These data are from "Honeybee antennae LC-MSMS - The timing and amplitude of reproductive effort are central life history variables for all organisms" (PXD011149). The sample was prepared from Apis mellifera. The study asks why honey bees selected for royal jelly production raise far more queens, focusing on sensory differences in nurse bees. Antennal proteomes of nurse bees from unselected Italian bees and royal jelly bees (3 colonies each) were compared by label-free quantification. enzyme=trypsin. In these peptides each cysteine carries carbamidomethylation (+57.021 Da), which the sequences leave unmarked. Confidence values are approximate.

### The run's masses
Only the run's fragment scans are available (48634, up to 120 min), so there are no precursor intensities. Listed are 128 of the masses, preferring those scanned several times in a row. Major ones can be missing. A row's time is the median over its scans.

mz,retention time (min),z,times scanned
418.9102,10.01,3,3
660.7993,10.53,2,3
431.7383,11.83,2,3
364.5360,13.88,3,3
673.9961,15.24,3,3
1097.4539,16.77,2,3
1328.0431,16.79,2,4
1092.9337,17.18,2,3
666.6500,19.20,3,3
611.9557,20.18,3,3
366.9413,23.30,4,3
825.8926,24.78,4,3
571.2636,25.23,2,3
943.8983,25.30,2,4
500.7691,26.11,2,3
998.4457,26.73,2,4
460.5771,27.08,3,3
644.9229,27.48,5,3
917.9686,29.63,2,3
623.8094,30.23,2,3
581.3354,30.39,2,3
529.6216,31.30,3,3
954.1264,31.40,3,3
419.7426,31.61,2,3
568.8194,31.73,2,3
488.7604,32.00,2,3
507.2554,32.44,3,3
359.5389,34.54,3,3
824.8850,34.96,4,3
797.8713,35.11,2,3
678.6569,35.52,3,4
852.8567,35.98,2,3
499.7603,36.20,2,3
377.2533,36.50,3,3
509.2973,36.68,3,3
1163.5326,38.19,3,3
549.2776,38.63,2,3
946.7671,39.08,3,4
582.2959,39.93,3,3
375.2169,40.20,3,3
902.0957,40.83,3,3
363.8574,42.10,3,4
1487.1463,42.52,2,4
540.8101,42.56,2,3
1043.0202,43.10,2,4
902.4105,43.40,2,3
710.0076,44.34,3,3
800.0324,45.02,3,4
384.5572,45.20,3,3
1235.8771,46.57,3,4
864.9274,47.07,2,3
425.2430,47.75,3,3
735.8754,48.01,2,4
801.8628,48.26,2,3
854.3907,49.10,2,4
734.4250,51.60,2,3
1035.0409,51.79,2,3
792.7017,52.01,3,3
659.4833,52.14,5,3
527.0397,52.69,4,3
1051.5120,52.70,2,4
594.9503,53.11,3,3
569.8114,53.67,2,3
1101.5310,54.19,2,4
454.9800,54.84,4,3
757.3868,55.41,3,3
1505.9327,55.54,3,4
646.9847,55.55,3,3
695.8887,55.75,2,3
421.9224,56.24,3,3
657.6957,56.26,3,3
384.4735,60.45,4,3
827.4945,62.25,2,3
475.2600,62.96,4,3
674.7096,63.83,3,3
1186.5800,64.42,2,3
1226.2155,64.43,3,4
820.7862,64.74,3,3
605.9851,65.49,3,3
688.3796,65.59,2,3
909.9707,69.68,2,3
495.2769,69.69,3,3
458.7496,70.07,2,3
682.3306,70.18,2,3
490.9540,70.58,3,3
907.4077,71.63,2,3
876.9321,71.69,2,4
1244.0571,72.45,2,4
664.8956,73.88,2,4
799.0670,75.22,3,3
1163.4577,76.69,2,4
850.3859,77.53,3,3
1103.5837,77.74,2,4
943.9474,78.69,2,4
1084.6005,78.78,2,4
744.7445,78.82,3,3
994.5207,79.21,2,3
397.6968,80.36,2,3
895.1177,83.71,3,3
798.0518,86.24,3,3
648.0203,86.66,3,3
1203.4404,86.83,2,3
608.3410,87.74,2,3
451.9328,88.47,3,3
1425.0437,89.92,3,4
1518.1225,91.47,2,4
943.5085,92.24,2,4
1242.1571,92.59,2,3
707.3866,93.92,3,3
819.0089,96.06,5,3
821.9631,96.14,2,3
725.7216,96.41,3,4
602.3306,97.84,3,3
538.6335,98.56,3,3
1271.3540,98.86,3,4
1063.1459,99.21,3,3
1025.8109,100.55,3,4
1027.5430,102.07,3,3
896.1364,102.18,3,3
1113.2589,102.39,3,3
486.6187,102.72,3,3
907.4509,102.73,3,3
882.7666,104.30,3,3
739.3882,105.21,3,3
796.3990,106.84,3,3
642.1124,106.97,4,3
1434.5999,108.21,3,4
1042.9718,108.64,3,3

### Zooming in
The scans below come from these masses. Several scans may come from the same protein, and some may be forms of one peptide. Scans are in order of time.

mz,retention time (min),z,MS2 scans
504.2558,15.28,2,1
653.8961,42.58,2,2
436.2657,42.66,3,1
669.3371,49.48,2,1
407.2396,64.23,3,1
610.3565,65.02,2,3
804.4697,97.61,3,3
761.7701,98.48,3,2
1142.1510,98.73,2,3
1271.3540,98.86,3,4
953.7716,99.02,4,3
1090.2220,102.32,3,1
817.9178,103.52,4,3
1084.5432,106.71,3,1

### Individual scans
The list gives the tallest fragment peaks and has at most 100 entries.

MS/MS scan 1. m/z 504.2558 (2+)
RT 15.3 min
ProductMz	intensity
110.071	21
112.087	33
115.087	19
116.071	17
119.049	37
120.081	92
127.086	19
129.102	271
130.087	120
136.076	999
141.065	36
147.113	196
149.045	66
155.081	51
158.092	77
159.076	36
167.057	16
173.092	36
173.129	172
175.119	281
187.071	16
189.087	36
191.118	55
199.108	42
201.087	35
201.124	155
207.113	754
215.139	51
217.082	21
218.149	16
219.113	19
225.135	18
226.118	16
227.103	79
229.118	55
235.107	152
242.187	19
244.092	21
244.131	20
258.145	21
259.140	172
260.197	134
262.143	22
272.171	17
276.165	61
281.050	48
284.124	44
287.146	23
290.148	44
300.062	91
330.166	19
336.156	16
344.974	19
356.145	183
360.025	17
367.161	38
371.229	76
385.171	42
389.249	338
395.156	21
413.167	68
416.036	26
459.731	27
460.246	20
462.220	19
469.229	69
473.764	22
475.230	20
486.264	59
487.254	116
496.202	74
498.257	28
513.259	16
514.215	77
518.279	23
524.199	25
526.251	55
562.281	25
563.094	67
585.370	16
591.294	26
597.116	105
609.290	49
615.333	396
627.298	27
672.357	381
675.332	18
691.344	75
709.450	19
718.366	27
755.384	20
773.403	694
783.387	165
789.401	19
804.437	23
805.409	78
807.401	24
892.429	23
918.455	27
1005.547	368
Potential peptides:
  AYTGPEELK 0.99
Peak identities:
127.086: int. GP-CO
129.102: y1-H2O
130.087: y1-NH3
136.076: Imm-Y
141.065: int. TG-H2O
147.113: y1
155.081: int. GP
159.076: int. TG
199.108: int. PE-CO
207.113: a2
227.103: int. PE
235.107: b2
242.187: y2-H2O
260.197: y2
284.124: int. GPE
336.156: b3
356.145: int. PEE
371.229: y3-H2O
385.171: int. TGPE
413.167: int. GPEE
459.731: y8-H2O²⁺
469.229: int. PEEL
518.279: y4
615.333: y5
672.357: y6
773.403: y7
918.455: y8-H2O

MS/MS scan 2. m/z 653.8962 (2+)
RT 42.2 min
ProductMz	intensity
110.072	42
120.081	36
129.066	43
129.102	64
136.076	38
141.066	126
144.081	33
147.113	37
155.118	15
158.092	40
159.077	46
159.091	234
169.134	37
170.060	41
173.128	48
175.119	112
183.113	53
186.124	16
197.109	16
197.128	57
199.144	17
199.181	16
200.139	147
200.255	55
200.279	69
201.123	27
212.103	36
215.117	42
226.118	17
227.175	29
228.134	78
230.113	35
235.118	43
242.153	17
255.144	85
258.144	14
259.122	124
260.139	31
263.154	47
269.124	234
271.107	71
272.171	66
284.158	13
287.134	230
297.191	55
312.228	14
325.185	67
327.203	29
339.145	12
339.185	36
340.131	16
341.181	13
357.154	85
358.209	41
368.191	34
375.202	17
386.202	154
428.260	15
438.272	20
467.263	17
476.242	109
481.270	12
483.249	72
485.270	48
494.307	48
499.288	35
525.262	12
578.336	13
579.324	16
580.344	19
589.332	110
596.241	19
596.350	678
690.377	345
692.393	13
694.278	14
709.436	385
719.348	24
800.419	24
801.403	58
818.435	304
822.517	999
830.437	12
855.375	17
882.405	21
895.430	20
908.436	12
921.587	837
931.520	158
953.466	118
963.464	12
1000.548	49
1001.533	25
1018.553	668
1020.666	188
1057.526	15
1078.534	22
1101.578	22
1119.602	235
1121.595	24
Potential peptides:
  GTQVVIIPAGVPR 0.99
Peak identities:
129.066: int. AG
141.066: b2-H2O
158.092: y1-NH3
159.077: b2
169.134: int. VP-CO
175.119: y1
197.128: int. VP
199.144: int. VV
199.181: int. II-CO
200.139: int. QV-CO
212.103: int. TQ-H2O
226.118: int. PAG
227.175: int. II
228.134: int. QV
230.113: int. TQ
255.144: y2-NH3
269.124: b3-H2O
272.171: y2
287.134: b3
312.228: int. VVI
325.185: int. PAGV
327.203: int. QVV
358.209: a4
368.191: b4-H2O
386.202: b4
428.260: y4
467.263: b5-H2O
485.270: b5
579.324: y6-NH3
580.344: b6-H2O
596.350: y6
709.436: y7
822.517: y8
921.587: y9

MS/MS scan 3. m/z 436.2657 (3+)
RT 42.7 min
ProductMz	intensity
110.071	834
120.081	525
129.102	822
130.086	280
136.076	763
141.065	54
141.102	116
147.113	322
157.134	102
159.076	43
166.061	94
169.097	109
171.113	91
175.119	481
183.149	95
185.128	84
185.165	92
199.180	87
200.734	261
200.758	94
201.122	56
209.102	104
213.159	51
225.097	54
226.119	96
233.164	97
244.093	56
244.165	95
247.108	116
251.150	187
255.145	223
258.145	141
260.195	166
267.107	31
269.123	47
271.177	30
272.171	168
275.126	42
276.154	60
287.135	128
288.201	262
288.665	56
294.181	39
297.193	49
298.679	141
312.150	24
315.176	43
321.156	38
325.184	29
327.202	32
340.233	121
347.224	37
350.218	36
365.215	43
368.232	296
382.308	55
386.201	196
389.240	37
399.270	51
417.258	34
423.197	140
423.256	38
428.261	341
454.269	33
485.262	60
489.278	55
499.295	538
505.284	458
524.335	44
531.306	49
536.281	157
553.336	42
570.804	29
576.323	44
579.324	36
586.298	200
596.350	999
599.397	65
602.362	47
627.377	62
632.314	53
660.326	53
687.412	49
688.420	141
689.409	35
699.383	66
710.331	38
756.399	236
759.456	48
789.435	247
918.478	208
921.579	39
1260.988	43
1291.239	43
Same neutral mass as scan 2, in a different charge state and at about the same time. The peaks in common include that scan's b2, b3, b4, y1, y2, y4, y6 and y9.
Potential peptides:
  GTQVVIIPAGVPR 0.99
Peak identities:
141.065: b2-H2O
159.076: b2
175.119: y1
226.119: int. PAG
255.145: y2-NH3
269.123: b3-H2O
272.171: y2
287.135: b3
298.679: y6²⁺
325.184: int. PAGV
327.202: int. QVV
386.201: b4
417.258: y12³⁺
428.261: y4
499.295: y5
579.324: y6-NH3
596.350: y6
921.579: y9

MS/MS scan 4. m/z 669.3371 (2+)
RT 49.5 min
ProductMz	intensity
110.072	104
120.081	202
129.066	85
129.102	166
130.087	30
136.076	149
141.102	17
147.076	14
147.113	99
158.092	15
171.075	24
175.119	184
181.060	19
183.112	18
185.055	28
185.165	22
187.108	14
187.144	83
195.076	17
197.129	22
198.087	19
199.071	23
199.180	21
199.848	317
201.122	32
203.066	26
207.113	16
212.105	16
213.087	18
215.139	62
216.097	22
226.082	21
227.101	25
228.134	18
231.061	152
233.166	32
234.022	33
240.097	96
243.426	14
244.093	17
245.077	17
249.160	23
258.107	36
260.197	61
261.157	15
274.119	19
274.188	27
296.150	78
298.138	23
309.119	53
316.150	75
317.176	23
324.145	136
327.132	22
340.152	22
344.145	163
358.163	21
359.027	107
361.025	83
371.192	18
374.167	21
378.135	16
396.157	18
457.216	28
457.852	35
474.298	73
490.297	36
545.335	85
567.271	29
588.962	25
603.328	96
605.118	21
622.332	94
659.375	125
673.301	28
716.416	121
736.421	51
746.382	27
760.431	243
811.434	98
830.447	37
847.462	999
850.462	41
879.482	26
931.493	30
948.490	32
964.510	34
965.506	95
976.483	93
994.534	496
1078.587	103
Potential peptides:
  DDLFSTNASIVR 0.99
Peak identities:
120.081: Imm-F
158.092: y1-NH3
175.119: y1
183.112: int. SI-H2O
198.087: int. TN-H2O
201.122: int. SI
203.066: a2
216.097: int. TN
231.061: b2
233.166: int. LF-CO
261.157: int. LF
274.188: y2
316.150: a3
344.145: b3
374.167: int. STNA
474.298: y4
545.335: y5
760.431: y7
847.462: y8
994.534: y9

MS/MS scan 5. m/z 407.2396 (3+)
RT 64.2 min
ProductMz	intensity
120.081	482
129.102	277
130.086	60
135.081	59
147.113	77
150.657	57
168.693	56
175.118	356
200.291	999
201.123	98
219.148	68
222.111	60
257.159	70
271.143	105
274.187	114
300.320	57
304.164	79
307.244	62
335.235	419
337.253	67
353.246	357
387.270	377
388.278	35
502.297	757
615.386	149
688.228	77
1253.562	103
Potential peptides:
  VFGVTTLDIVR 0.99
Peak identities:
120.081: Imm-F
175.118: y1
201.123: int. VT
219.148: a2
257.159: y2-NH3
274.187: y2
304.164: b3
387.270: y3
502.297: y4
615.386: y5

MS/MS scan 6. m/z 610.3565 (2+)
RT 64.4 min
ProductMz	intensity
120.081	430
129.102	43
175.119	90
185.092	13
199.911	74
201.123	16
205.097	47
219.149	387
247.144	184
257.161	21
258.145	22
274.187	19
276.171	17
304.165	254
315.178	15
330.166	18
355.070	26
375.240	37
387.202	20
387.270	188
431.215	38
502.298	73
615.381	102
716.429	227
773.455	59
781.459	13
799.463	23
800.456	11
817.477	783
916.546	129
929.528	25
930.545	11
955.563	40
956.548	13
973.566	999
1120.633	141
Same neutral mass as scan 5, at another charge and at about the same time. The peaks in common include that scan's b3, y1, y2, y3, y4 and y5.
Potential peptides:
  VFGVTTLDIVR 0.99
Peak identities:
120.081: Imm-F
175.119: y1
201.123: int. VT
205.097: int. FG
219.149: a2
247.144: b2
257.161: y2-NH3
258.145: int. GVT
274.187: y2
276.171: a3
304.165: b3
330.166: int. TLD
387.270: y3
431.215: int. TTLD
502.298: y4
615.381: y5
716.429: y6
799.463: y7-H2O
800.456: y7-NH3
817.477: y7
916.546: y8
955.563: y9-H2O
956.548: y9-NH3
973.566: y9
1120.633: y10

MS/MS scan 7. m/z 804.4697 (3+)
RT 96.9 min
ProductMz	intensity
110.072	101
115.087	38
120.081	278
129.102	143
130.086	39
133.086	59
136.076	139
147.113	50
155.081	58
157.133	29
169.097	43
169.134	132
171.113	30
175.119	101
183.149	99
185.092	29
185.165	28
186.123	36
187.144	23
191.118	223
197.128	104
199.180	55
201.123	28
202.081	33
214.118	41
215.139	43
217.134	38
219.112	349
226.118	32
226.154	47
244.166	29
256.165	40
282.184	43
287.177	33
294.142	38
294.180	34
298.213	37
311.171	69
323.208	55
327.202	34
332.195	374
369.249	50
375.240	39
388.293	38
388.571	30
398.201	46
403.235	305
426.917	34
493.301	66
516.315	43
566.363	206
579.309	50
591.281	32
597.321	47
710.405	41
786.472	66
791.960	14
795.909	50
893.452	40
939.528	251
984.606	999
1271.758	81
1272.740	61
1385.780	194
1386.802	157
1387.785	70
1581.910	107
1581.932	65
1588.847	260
Potential peptides:
  AFIAIISNPVNSTVPIASEVLKK 0.90
Peak identities:
120.081: Imm-F
129.102: y1-H2O
130.086: y1-NH3
147.113: y1
169.134: int. PV-CO
186.123: int. VN-CO
191.118: a2
197.128: int. PV
201.123: int. IS
202.081: int. SN
214.118: int. VN
219.112: b2
298.213: int. IAI
311.171: int. NPV
332.195: b3
375.240: a4
388.293: y3
398.201: int. SNPV
403.235: b4
516.315: b5
597.321: int. PIASEV
939.528: y18-H2O²⁺
984.606: y9
1271.758: y12
1385.780: y13
1581.932: y15

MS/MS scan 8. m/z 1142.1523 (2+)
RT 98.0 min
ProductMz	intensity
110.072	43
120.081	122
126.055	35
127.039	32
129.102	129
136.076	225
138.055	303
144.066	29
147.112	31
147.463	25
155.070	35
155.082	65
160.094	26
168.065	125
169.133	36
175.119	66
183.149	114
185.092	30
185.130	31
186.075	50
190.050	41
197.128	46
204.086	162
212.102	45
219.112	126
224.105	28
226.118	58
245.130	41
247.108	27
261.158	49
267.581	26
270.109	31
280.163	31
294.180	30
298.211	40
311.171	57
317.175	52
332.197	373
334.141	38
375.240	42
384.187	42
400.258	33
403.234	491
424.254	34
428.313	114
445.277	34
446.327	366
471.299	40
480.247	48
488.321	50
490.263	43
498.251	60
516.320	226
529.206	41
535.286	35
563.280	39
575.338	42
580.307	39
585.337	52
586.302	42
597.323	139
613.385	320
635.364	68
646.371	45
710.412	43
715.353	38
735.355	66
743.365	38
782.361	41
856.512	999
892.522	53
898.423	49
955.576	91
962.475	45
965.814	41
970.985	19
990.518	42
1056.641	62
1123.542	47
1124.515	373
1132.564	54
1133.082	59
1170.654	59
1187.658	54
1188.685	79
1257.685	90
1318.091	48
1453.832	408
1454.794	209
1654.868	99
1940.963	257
Relative to scan 7, the neutral mass is about 128.10 Da lighter. Recurring here: scan 7's b2, b3, b4, b5 and y1. Moved by the same mass: scan 7's y9 to 856.512 (y8 here), y13 to 1257.685 (y12 here), y15 to 1453.832 (y14 here).
Potential peptides:
  AFIAIISNPVNSTVPIASEVLK 0.99
Peak identities:
120.081: Imm-F
129.102: y1-H2O
147.112: y1
219.112: b2
298.211: int. IAI
311.171: int. NPV
332.197: b3
375.240: a4
403.234: b4
445.277: int. FIAI
488.321: a5
498.251: int. PIASE
516.320: b5
575.338: y5
597.323: int. PIASEV
646.371: y6
856.512: y8
955.576: y9
1056.641: y10
1257.685: y12
1453.832: y14
1654.868: y16

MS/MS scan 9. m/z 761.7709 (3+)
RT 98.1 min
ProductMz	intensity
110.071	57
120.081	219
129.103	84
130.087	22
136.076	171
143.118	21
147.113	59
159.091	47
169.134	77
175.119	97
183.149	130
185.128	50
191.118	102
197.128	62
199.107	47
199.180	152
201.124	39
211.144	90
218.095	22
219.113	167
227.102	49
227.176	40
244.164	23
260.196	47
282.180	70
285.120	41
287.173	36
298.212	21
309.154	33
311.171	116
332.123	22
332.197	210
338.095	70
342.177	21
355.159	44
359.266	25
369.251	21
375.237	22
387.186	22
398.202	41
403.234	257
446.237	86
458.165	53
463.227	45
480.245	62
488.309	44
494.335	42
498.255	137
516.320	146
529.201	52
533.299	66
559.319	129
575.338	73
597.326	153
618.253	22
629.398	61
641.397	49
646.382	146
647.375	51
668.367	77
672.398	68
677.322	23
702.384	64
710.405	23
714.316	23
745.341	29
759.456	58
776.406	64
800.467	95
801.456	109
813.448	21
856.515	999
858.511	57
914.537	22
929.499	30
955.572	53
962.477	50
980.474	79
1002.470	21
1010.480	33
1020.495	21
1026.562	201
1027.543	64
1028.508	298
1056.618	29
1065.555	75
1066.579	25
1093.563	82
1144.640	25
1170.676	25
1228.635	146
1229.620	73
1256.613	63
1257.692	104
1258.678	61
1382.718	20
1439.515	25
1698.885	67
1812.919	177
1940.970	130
The same neutral mass as scan 8, in a different charge state and at about the same time. Shared peaks include that scan's b5, y1, y5, y6, y8, y9, y10 and y12.
Potential peptides:
  AFIAIISNPVNSTVPIASEVLK 0.99
Peak identities:
120.081: Imm-F
129.103: y1-H2O
130.087: y1-NH3
147.113: y1
191.118: a2
219.113: b2
260.196: y2
282.180: int. PIA
298.212: int. IAI
311.171: int. NPV
332.197: b3
359.266: y3
375.237: a4
387.186: int. ASEV
398.202: int. SNPV
403.234: b4
488.309: y4
498.255: int. PIASE
516.320: b5
575.338: y5
597.326: int. PIASEV
629.398: b6
646.382: y6
759.456: y7
813.448: b8-NH3
856.515: y8
955.572: y9
1056.618: y10
1257.692: y12

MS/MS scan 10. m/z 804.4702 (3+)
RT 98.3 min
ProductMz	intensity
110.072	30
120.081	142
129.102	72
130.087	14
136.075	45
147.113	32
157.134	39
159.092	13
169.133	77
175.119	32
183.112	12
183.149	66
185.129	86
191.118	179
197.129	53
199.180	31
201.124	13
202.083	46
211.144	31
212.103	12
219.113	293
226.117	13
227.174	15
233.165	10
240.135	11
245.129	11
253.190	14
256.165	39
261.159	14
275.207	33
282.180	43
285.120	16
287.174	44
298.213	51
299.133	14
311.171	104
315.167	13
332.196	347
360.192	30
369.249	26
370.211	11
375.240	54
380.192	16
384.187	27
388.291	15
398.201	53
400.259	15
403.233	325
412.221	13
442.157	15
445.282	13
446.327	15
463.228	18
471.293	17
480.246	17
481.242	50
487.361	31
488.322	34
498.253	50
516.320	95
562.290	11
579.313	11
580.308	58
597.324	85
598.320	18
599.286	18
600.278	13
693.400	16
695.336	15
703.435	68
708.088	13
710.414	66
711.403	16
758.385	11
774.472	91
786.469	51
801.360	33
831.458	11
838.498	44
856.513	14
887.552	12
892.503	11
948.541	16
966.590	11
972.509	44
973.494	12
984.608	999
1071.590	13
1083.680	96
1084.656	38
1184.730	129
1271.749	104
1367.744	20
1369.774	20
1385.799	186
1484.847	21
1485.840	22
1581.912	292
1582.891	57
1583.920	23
The same precursor as scan 7. Recurring here: scan 7's b4, b5, y1, y3, y9, y12, y13 and y15.
Potential peptides:
  AFIAIISNPVNSTVPIASEVLKK 0.99
Peak identities:
120.081: Imm-F
129.102: y1-H2O
130.087: y1-NH3
147.113: y1
157.134: int. IA-CO
169.133: int. PV-CO
183.112: int. IS-H2O
183.149: int. PI-CO
185.129: int. IA
191.118: a2
197.129: int. PV
199.180: int. II-CO
201.124: int. IS
202.083: int. SN
211.144: int. PI
212.103: int. NP
219.113: b2
227.174: int. II
233.165: int. FI-CO
261.159: int. FI
275.207: y2
282.180: int. PIA
298.213: int. IAI
299.133: int. SNP
311.171: int. NPV
315.167: int. ISN
332.196: b3
375.240: a4
388.291: y3
398.201: int. SNPV
403.233: b4
412.221: int. ISNP
445.282: int. FIAI
487.361: y4
488.322: a5
498.253: int. PIASE
516.320: b5
597.324: int. PIASEV
598.320: int. PVNSTV
693.400: y13²⁺
703.435: y6
774.472: y7
887.552: y8
948.541: y18²⁺
966.590: y9-H2O
984.608: y9
1083.680: y10
1184.730: y11
1271.749: y12
1385.799: y13
1581.912: y15

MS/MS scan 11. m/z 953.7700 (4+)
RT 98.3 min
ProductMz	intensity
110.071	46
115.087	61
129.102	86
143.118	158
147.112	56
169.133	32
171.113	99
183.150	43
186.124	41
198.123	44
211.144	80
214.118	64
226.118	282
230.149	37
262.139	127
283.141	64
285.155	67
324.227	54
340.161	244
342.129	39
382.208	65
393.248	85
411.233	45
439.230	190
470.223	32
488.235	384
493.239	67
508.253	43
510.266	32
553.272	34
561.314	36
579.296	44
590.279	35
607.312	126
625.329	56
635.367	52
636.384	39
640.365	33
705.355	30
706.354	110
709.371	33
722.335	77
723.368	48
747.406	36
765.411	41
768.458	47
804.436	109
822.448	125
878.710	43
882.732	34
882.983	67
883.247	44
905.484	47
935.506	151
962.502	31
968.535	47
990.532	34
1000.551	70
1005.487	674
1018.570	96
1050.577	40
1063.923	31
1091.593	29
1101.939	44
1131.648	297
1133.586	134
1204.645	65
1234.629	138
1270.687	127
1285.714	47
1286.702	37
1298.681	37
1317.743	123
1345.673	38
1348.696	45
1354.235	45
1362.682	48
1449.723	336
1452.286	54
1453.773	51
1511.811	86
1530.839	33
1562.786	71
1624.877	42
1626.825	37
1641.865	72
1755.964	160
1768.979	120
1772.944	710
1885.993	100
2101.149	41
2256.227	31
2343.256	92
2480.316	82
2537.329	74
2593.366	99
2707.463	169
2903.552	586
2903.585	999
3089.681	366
Potential peptides:
  GLNPQNVSVPVIGGHSGVTIIPLISQTKPSVSFPEDK 0.90
  GLNPQNVVSPVIGGHSGVTIIPLISQTKPSVSFPEDK 0.10
The peaks leave doubt about the order of one residue pair.
Peak identities (best match):
110.071: Imm-H
129.102: y1-H2O
143.118: a2
147.112: y1
171.113: b2
183.150: int. IP-CO
186.124: int. NV-CO
198.123: int. PQ-CO
211.144: int. IP
214.118: int. NV
226.118: int. PQ
230.149: int. TK
262.139: y2
285.155: b3
324.227: int. IIP
340.161: int. NPQ
342.129: int. PED
382.208: b4
439.230: int. PQNV
470.223: y4-H2O
488.235: y4
493.239: b5-NH3
510.266: b5
561.314: int. PVIGGH
625.329: int. PQNVSV
640.365: int. PLISQT
706.354: b7-NH3
722.335: y6
882.732: y34⁴⁺
882.983: y34⁴⁺+i
968.535: y28³⁺
1005.487: y9
1050.577: y19²⁺
1091.593: y20-NH3²⁺
1133.586: y10
1234.629: y11
1345.673: y12-NH3
1354.235: y26²⁺
1362.682: y12
1449.723: y13
1452.286: y28²⁺
1562.786: y14
1772.944: y16
2256.227: y21
2343.256: y22
2480.316: y23
2707.463: y26
2903.585: y28
3089.681: y30

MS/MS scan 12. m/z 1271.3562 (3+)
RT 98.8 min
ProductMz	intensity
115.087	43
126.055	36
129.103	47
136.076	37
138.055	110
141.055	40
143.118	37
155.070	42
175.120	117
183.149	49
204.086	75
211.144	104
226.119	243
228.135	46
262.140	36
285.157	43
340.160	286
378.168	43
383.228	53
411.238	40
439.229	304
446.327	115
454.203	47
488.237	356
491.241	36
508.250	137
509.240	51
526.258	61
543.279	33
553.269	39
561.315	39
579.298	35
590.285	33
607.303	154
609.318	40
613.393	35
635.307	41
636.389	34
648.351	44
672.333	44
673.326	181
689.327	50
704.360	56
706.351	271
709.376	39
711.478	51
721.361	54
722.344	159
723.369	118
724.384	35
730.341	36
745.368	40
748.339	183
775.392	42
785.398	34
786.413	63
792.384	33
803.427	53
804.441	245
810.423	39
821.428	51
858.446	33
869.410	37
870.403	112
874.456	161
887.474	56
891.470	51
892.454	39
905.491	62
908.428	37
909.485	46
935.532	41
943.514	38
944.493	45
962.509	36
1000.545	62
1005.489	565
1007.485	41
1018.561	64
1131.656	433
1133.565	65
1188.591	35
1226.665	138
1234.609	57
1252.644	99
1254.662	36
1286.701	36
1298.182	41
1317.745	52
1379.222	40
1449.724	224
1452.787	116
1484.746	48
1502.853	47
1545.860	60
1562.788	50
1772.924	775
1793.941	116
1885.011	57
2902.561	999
The same neutral mass as scan 11, in a different charge state. Shared peaks include that scan's y4, y6, y9, y10, y11, y13, y14 and y16.
Potential peptides:
  GLNPQNVSVPVIGGHSGVTIIPLISQTKPSVSFPEDK 0.90
Peak identities:
129.103: y1-H2O
143.118: a2
228.135: int. IGG
262.140: y2
285.157: b3
340.160: int. NPQ
383.228: int. VSVP
439.229: int. PQNV
454.203: int. NPQN
488.237: y4
561.315: int. PVIGGH
635.307: y5
673.326: y12-NH3²⁺
706.351: b7-NH3
722.344: y6
723.369: b7
792.384: b8-H2O
810.423: b8
891.470: b9-H2O
892.454: b9-NH3
908.428: y8
909.485: b9
943.514: y17²⁺
1005.489: y9
1133.565: y10
1234.609: y11
1449.724: y13
1452.787: b15-NH3
1545.860: b31²⁺
1562.788: y14
1772.924: y16

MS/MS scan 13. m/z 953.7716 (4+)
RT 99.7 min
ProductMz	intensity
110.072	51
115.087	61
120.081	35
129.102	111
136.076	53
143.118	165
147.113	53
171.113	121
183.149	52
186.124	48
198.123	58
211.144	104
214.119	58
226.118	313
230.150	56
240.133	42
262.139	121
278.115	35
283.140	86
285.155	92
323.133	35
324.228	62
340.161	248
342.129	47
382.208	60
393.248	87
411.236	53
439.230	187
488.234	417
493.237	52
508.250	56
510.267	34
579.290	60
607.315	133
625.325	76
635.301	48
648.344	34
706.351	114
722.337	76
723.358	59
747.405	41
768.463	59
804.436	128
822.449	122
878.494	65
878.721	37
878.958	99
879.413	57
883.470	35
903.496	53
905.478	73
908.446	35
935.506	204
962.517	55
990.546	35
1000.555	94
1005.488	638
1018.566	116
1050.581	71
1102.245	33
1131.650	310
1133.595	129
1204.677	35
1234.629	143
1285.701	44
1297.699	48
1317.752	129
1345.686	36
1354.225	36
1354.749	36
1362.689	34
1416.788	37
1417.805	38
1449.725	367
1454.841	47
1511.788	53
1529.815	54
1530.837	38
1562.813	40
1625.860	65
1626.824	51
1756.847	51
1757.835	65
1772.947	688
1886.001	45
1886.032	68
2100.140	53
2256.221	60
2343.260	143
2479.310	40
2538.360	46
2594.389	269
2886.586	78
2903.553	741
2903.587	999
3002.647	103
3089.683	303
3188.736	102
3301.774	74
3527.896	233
The same precursor as scan 11. Recurring here: that scan's y14, y16, y19²⁺, y21, y22, y26²⁺, y28 and y30.
Potential peptides:
  GLNPQNVSVPVIGGHSGVTIIPLISQTKPSVSFPEDK 0.99
Peak identities:
110.072: Imm-H
120.081: Imm-F
129.102: y1-H2O
143.118: a2
147.113: y1
171.113: b2
183.149: int. IP-CO
186.124: int. NV-CO
198.123: int. PQ-CO
211.144: int. IP
214.119: int. NV
226.118: int. PQ
230.150: int. TK
262.139: y2
285.155: b3
324.228: int. IIP
340.161: int. NPQ
342.129: int. PED
382.208: b4
439.230: int. PQNV
488.234: y4
493.237: b5-NH3
510.267: b5
625.325: int. PQNVSV
635.301: y5
706.351: b7-NH3
722.337: y6
908.446: y8
1005.488: y9
1050.581: y19²⁺
1133.595: y10
1234.629: y11
1297.699: y25²⁺
1354.225: y26²⁺
1362.689: y12
1449.725: y13
1562.813: y14
1772.947: y16
1886.032: y17
2100.140: y19
2256.221: y21
2343.260: y22
2594.389: y25
2886.586: b29-H2O
2903.587: y28
3002.647: y29
3089.683: y30
3188.736: y31
3527.896: y34

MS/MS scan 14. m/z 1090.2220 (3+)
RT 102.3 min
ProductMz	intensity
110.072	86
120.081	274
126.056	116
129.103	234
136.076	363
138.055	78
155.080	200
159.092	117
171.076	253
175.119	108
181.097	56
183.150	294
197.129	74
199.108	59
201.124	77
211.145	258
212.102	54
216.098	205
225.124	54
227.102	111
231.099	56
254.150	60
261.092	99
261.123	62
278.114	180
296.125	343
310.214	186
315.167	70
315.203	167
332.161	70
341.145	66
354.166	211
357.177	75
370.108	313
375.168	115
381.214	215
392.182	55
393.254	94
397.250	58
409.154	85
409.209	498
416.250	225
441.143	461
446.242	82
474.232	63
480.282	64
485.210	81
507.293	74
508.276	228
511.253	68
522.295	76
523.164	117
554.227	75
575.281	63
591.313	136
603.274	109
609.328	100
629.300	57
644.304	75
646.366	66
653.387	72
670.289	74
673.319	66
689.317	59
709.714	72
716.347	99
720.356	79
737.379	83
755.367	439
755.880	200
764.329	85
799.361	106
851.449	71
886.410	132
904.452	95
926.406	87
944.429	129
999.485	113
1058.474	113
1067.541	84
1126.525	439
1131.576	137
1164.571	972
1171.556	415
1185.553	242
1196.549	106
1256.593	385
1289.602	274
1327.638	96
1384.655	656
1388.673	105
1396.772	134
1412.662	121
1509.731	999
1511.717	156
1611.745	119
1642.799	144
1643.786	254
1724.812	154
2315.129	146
Potential peptides:
  QSPLVTELSLYDVVNTPGVAADLSHMDTPAK 0.90
Peak identities:
110.072: Imm-H
129.103: y1-H2O
136.076: Imm-Y
201.124: y2-NH3
216.098: b2
254.150: int. PGV
296.125: b3-NH3
310.214: int. PLV
315.167: int. VNT
315.203: y3
357.177: int. VAAD
392.182: int. LYD
409.209: b4-NH3
416.250: y4
507.293: b5-H2O
508.276: b5-NH3
511.253: int. PGVAAD
609.328: b6-NH3
644.304: y6-H2O
653.387: int. PLVTEL
737.379: b7-H2O
755.367: y15²⁺
799.361: y7
851.449: b8-NH3
886.410: y8
999.485: y9
1185.553: y11
1256.593: y12
1412.662: y14
1509.731: y15
1724.812: y17
Probable co-eluting peptide: VQPSHSVCYIPYGGVEIGYPEYEIMVQR, 3+, precursor 1090.86. Ions: y1 175.119, y5 646.366, b9 1058.474, y9 1164.571, b10 1171.556, y10 1327.638, y11 1384.655

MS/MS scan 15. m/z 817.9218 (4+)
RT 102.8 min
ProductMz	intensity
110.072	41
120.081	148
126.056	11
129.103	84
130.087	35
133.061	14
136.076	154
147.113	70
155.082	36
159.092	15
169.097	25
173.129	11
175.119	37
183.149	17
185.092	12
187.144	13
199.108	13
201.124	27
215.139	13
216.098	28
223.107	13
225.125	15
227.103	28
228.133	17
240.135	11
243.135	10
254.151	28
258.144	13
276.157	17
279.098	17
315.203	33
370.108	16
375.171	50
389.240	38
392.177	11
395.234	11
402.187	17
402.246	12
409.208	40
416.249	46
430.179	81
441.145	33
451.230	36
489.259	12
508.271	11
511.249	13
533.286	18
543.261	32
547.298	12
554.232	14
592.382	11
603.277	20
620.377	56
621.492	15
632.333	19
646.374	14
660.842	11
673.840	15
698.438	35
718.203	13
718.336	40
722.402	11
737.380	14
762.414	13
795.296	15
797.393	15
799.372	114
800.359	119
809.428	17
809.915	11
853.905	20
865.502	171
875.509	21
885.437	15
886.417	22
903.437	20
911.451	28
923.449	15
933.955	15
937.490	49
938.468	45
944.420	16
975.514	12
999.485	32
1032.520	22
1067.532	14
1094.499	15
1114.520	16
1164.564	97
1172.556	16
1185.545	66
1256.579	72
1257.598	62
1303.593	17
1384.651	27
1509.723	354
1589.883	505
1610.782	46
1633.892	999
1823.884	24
Same neutral mass as scan 14, in a different charge state. The peaks in common include scan 14's y3, y4, y7, y8, y9, y11, y12 and y15.
Potential peptides:
  QSPLVTELSLYDVVNTPGVAADLSHMDTPAK 0.90
Peak identities:
110.072: Imm-H
129.103: y1-H2O
130.087: y1-NH3
136.076: Imm-Y
147.113: y1
201.124: y2-NH3
216.098: b2
228.133: int. GVA
254.151: int. PGV
315.203: y3
409.208: b4-NH3
416.249: y4
508.271: b5-NH3
511.249: int. PGVAAD
737.380: b7-H2O
797.393: y16-NH3²⁺
799.372: y7
853.905: y17-H2O²⁺
886.417: y8
903.437: y18-H2O²⁺
937.490: b9-H2O
938.468: b9-NH3
999.485: y9
1114.520: y10
1185.545: y11
1256.579: y12
1509.723: y15
1610.782: y16
1823.884: y18

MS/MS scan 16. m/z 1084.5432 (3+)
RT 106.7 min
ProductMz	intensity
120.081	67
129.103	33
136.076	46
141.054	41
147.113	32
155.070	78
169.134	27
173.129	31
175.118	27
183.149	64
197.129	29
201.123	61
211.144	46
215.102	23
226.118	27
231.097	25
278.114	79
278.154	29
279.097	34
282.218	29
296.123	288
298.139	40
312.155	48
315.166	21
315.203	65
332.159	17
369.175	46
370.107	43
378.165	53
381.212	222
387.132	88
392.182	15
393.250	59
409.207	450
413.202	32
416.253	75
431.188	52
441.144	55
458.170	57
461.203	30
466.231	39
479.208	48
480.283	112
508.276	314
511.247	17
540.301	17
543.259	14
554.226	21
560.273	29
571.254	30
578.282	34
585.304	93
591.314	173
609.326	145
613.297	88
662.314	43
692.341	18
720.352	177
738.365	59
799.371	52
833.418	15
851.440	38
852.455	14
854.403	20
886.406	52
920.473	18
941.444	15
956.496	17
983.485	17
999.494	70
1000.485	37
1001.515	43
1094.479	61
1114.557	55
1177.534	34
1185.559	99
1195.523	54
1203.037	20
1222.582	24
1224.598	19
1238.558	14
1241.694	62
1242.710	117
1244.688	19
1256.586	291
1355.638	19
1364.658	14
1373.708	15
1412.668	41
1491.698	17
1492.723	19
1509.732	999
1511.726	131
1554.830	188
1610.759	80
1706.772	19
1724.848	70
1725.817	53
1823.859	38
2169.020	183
Against scan 14, the neutral mass is about 17.04 Da lighter. Recurring here: that scan's y7, y8, y9, y11, y12, y14, y15 and y17.
Potential peptides:
  [-17.0265]-QSPLVTELSLYDVVNTPGVAADLSHMDTPAK 0.99
Peak identities:
129.103: y1-H2O
136.076: Imm-Y
147.113: y1
183.149: int. PL-CO
201.123: y2-NH3
211.144: int. PL
215.102: int. DV
231.097: int. TE
278.114: b3-H2O
279.097: b3-NH3
296.123: b3
315.166: int. VNT
315.203: y3
378.165: int. YDV
381.212: a4
392.182: b4-NH3
409.207: b4
416.253: y4
480.283: a5
508.276: b5
511.247: int. PGVAAD
540.301: int. PLVTE
591.314: b6-H2O
609.326: b6
662.314: y6
720.352: b7-H2O
738.365: b7
799.371: y7
851.440: b8
854.403: y17-NH3²⁺
886.406: y8
920.473: b9-H2O
999.494: y9
1185.559: y11
1256.586: y12
1355.638: y13
1412.668: y14
1491.698: y15-H2O
1492.723: y15-NH3
1509.732: y15
1610.759: y16
1724.848: y17
1823.859: y18

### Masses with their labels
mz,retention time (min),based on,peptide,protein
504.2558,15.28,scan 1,AYTGPEELK,Malate dehydrogenase (A0A7M7R6T1)
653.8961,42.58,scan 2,GTQVVIIPAGVPR,Malate dehydrogenase (A0A7M7R6T1)
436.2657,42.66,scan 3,GTQVVIIPAGVPR,Malate dehydrogenase (A0A7M7R6T1)
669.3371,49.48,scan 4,DDLFSTNASIVR,Malate dehydrogenase (A0A7M7R6T1)
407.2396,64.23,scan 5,VFGVTTLDIVR,Malate dehydrogenase (A0A7M7R6T1)
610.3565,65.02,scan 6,VFGVTTLDIVR,Malate dehydrogenase (A0A7M7R6T1)
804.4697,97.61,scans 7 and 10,AFIAIISNPVNSTVPIASEVLKK,Malate dehydrogenase (A0A7M7R6T1)
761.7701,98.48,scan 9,AFIAIISNPVNSTVPIASEVLK,Malate dehydrogenase (A0A7M7R6T1)
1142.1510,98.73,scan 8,AFIAIISNPVNSTVPIASEVLK,Malate dehydrogenase (A0A7M7R6T1)
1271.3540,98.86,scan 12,GLNPQNVSVPVIGGHSGVTIIPLISQTKPSVSFPEDK,Malate dehydrogenase (A0A7M7R6T1)
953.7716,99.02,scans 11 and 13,GLNPQNVSVPVIGGHSGVTIIPLISQTKPSVSFPEDK,Malate dehydrogenase (A0A7M7R6T1)
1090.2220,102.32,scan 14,QSPLVTELSLYDVVNTPGVAADLSHMDTPAK,Malate dehydrogenase (A0A7M7R6T1)
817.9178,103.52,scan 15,QSPLVTELSLYDVVNTPGVAADLSHMDTPAK,Malate dehydrogenase (A0A7M7R6T1)
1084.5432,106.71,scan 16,[-17.0265]-QSPLVTELSLYDVVNTPGVAADLSHMDTPAK,Malate dehydrogenase (A0A7M7R6T1)

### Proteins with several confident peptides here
- Scans 1, 2, 3, 4, 5, 6, 7, 8, 9, 10, 11, 12, 13, 14, 15 and 16: 8 peptides of Malate dehydrogenase (408950, A0A7M7R6T1). These scans cover residues 49-79, 82-90, 95-107, 114-125, 138-160, 169-179 and 189-225 of its 338 residues.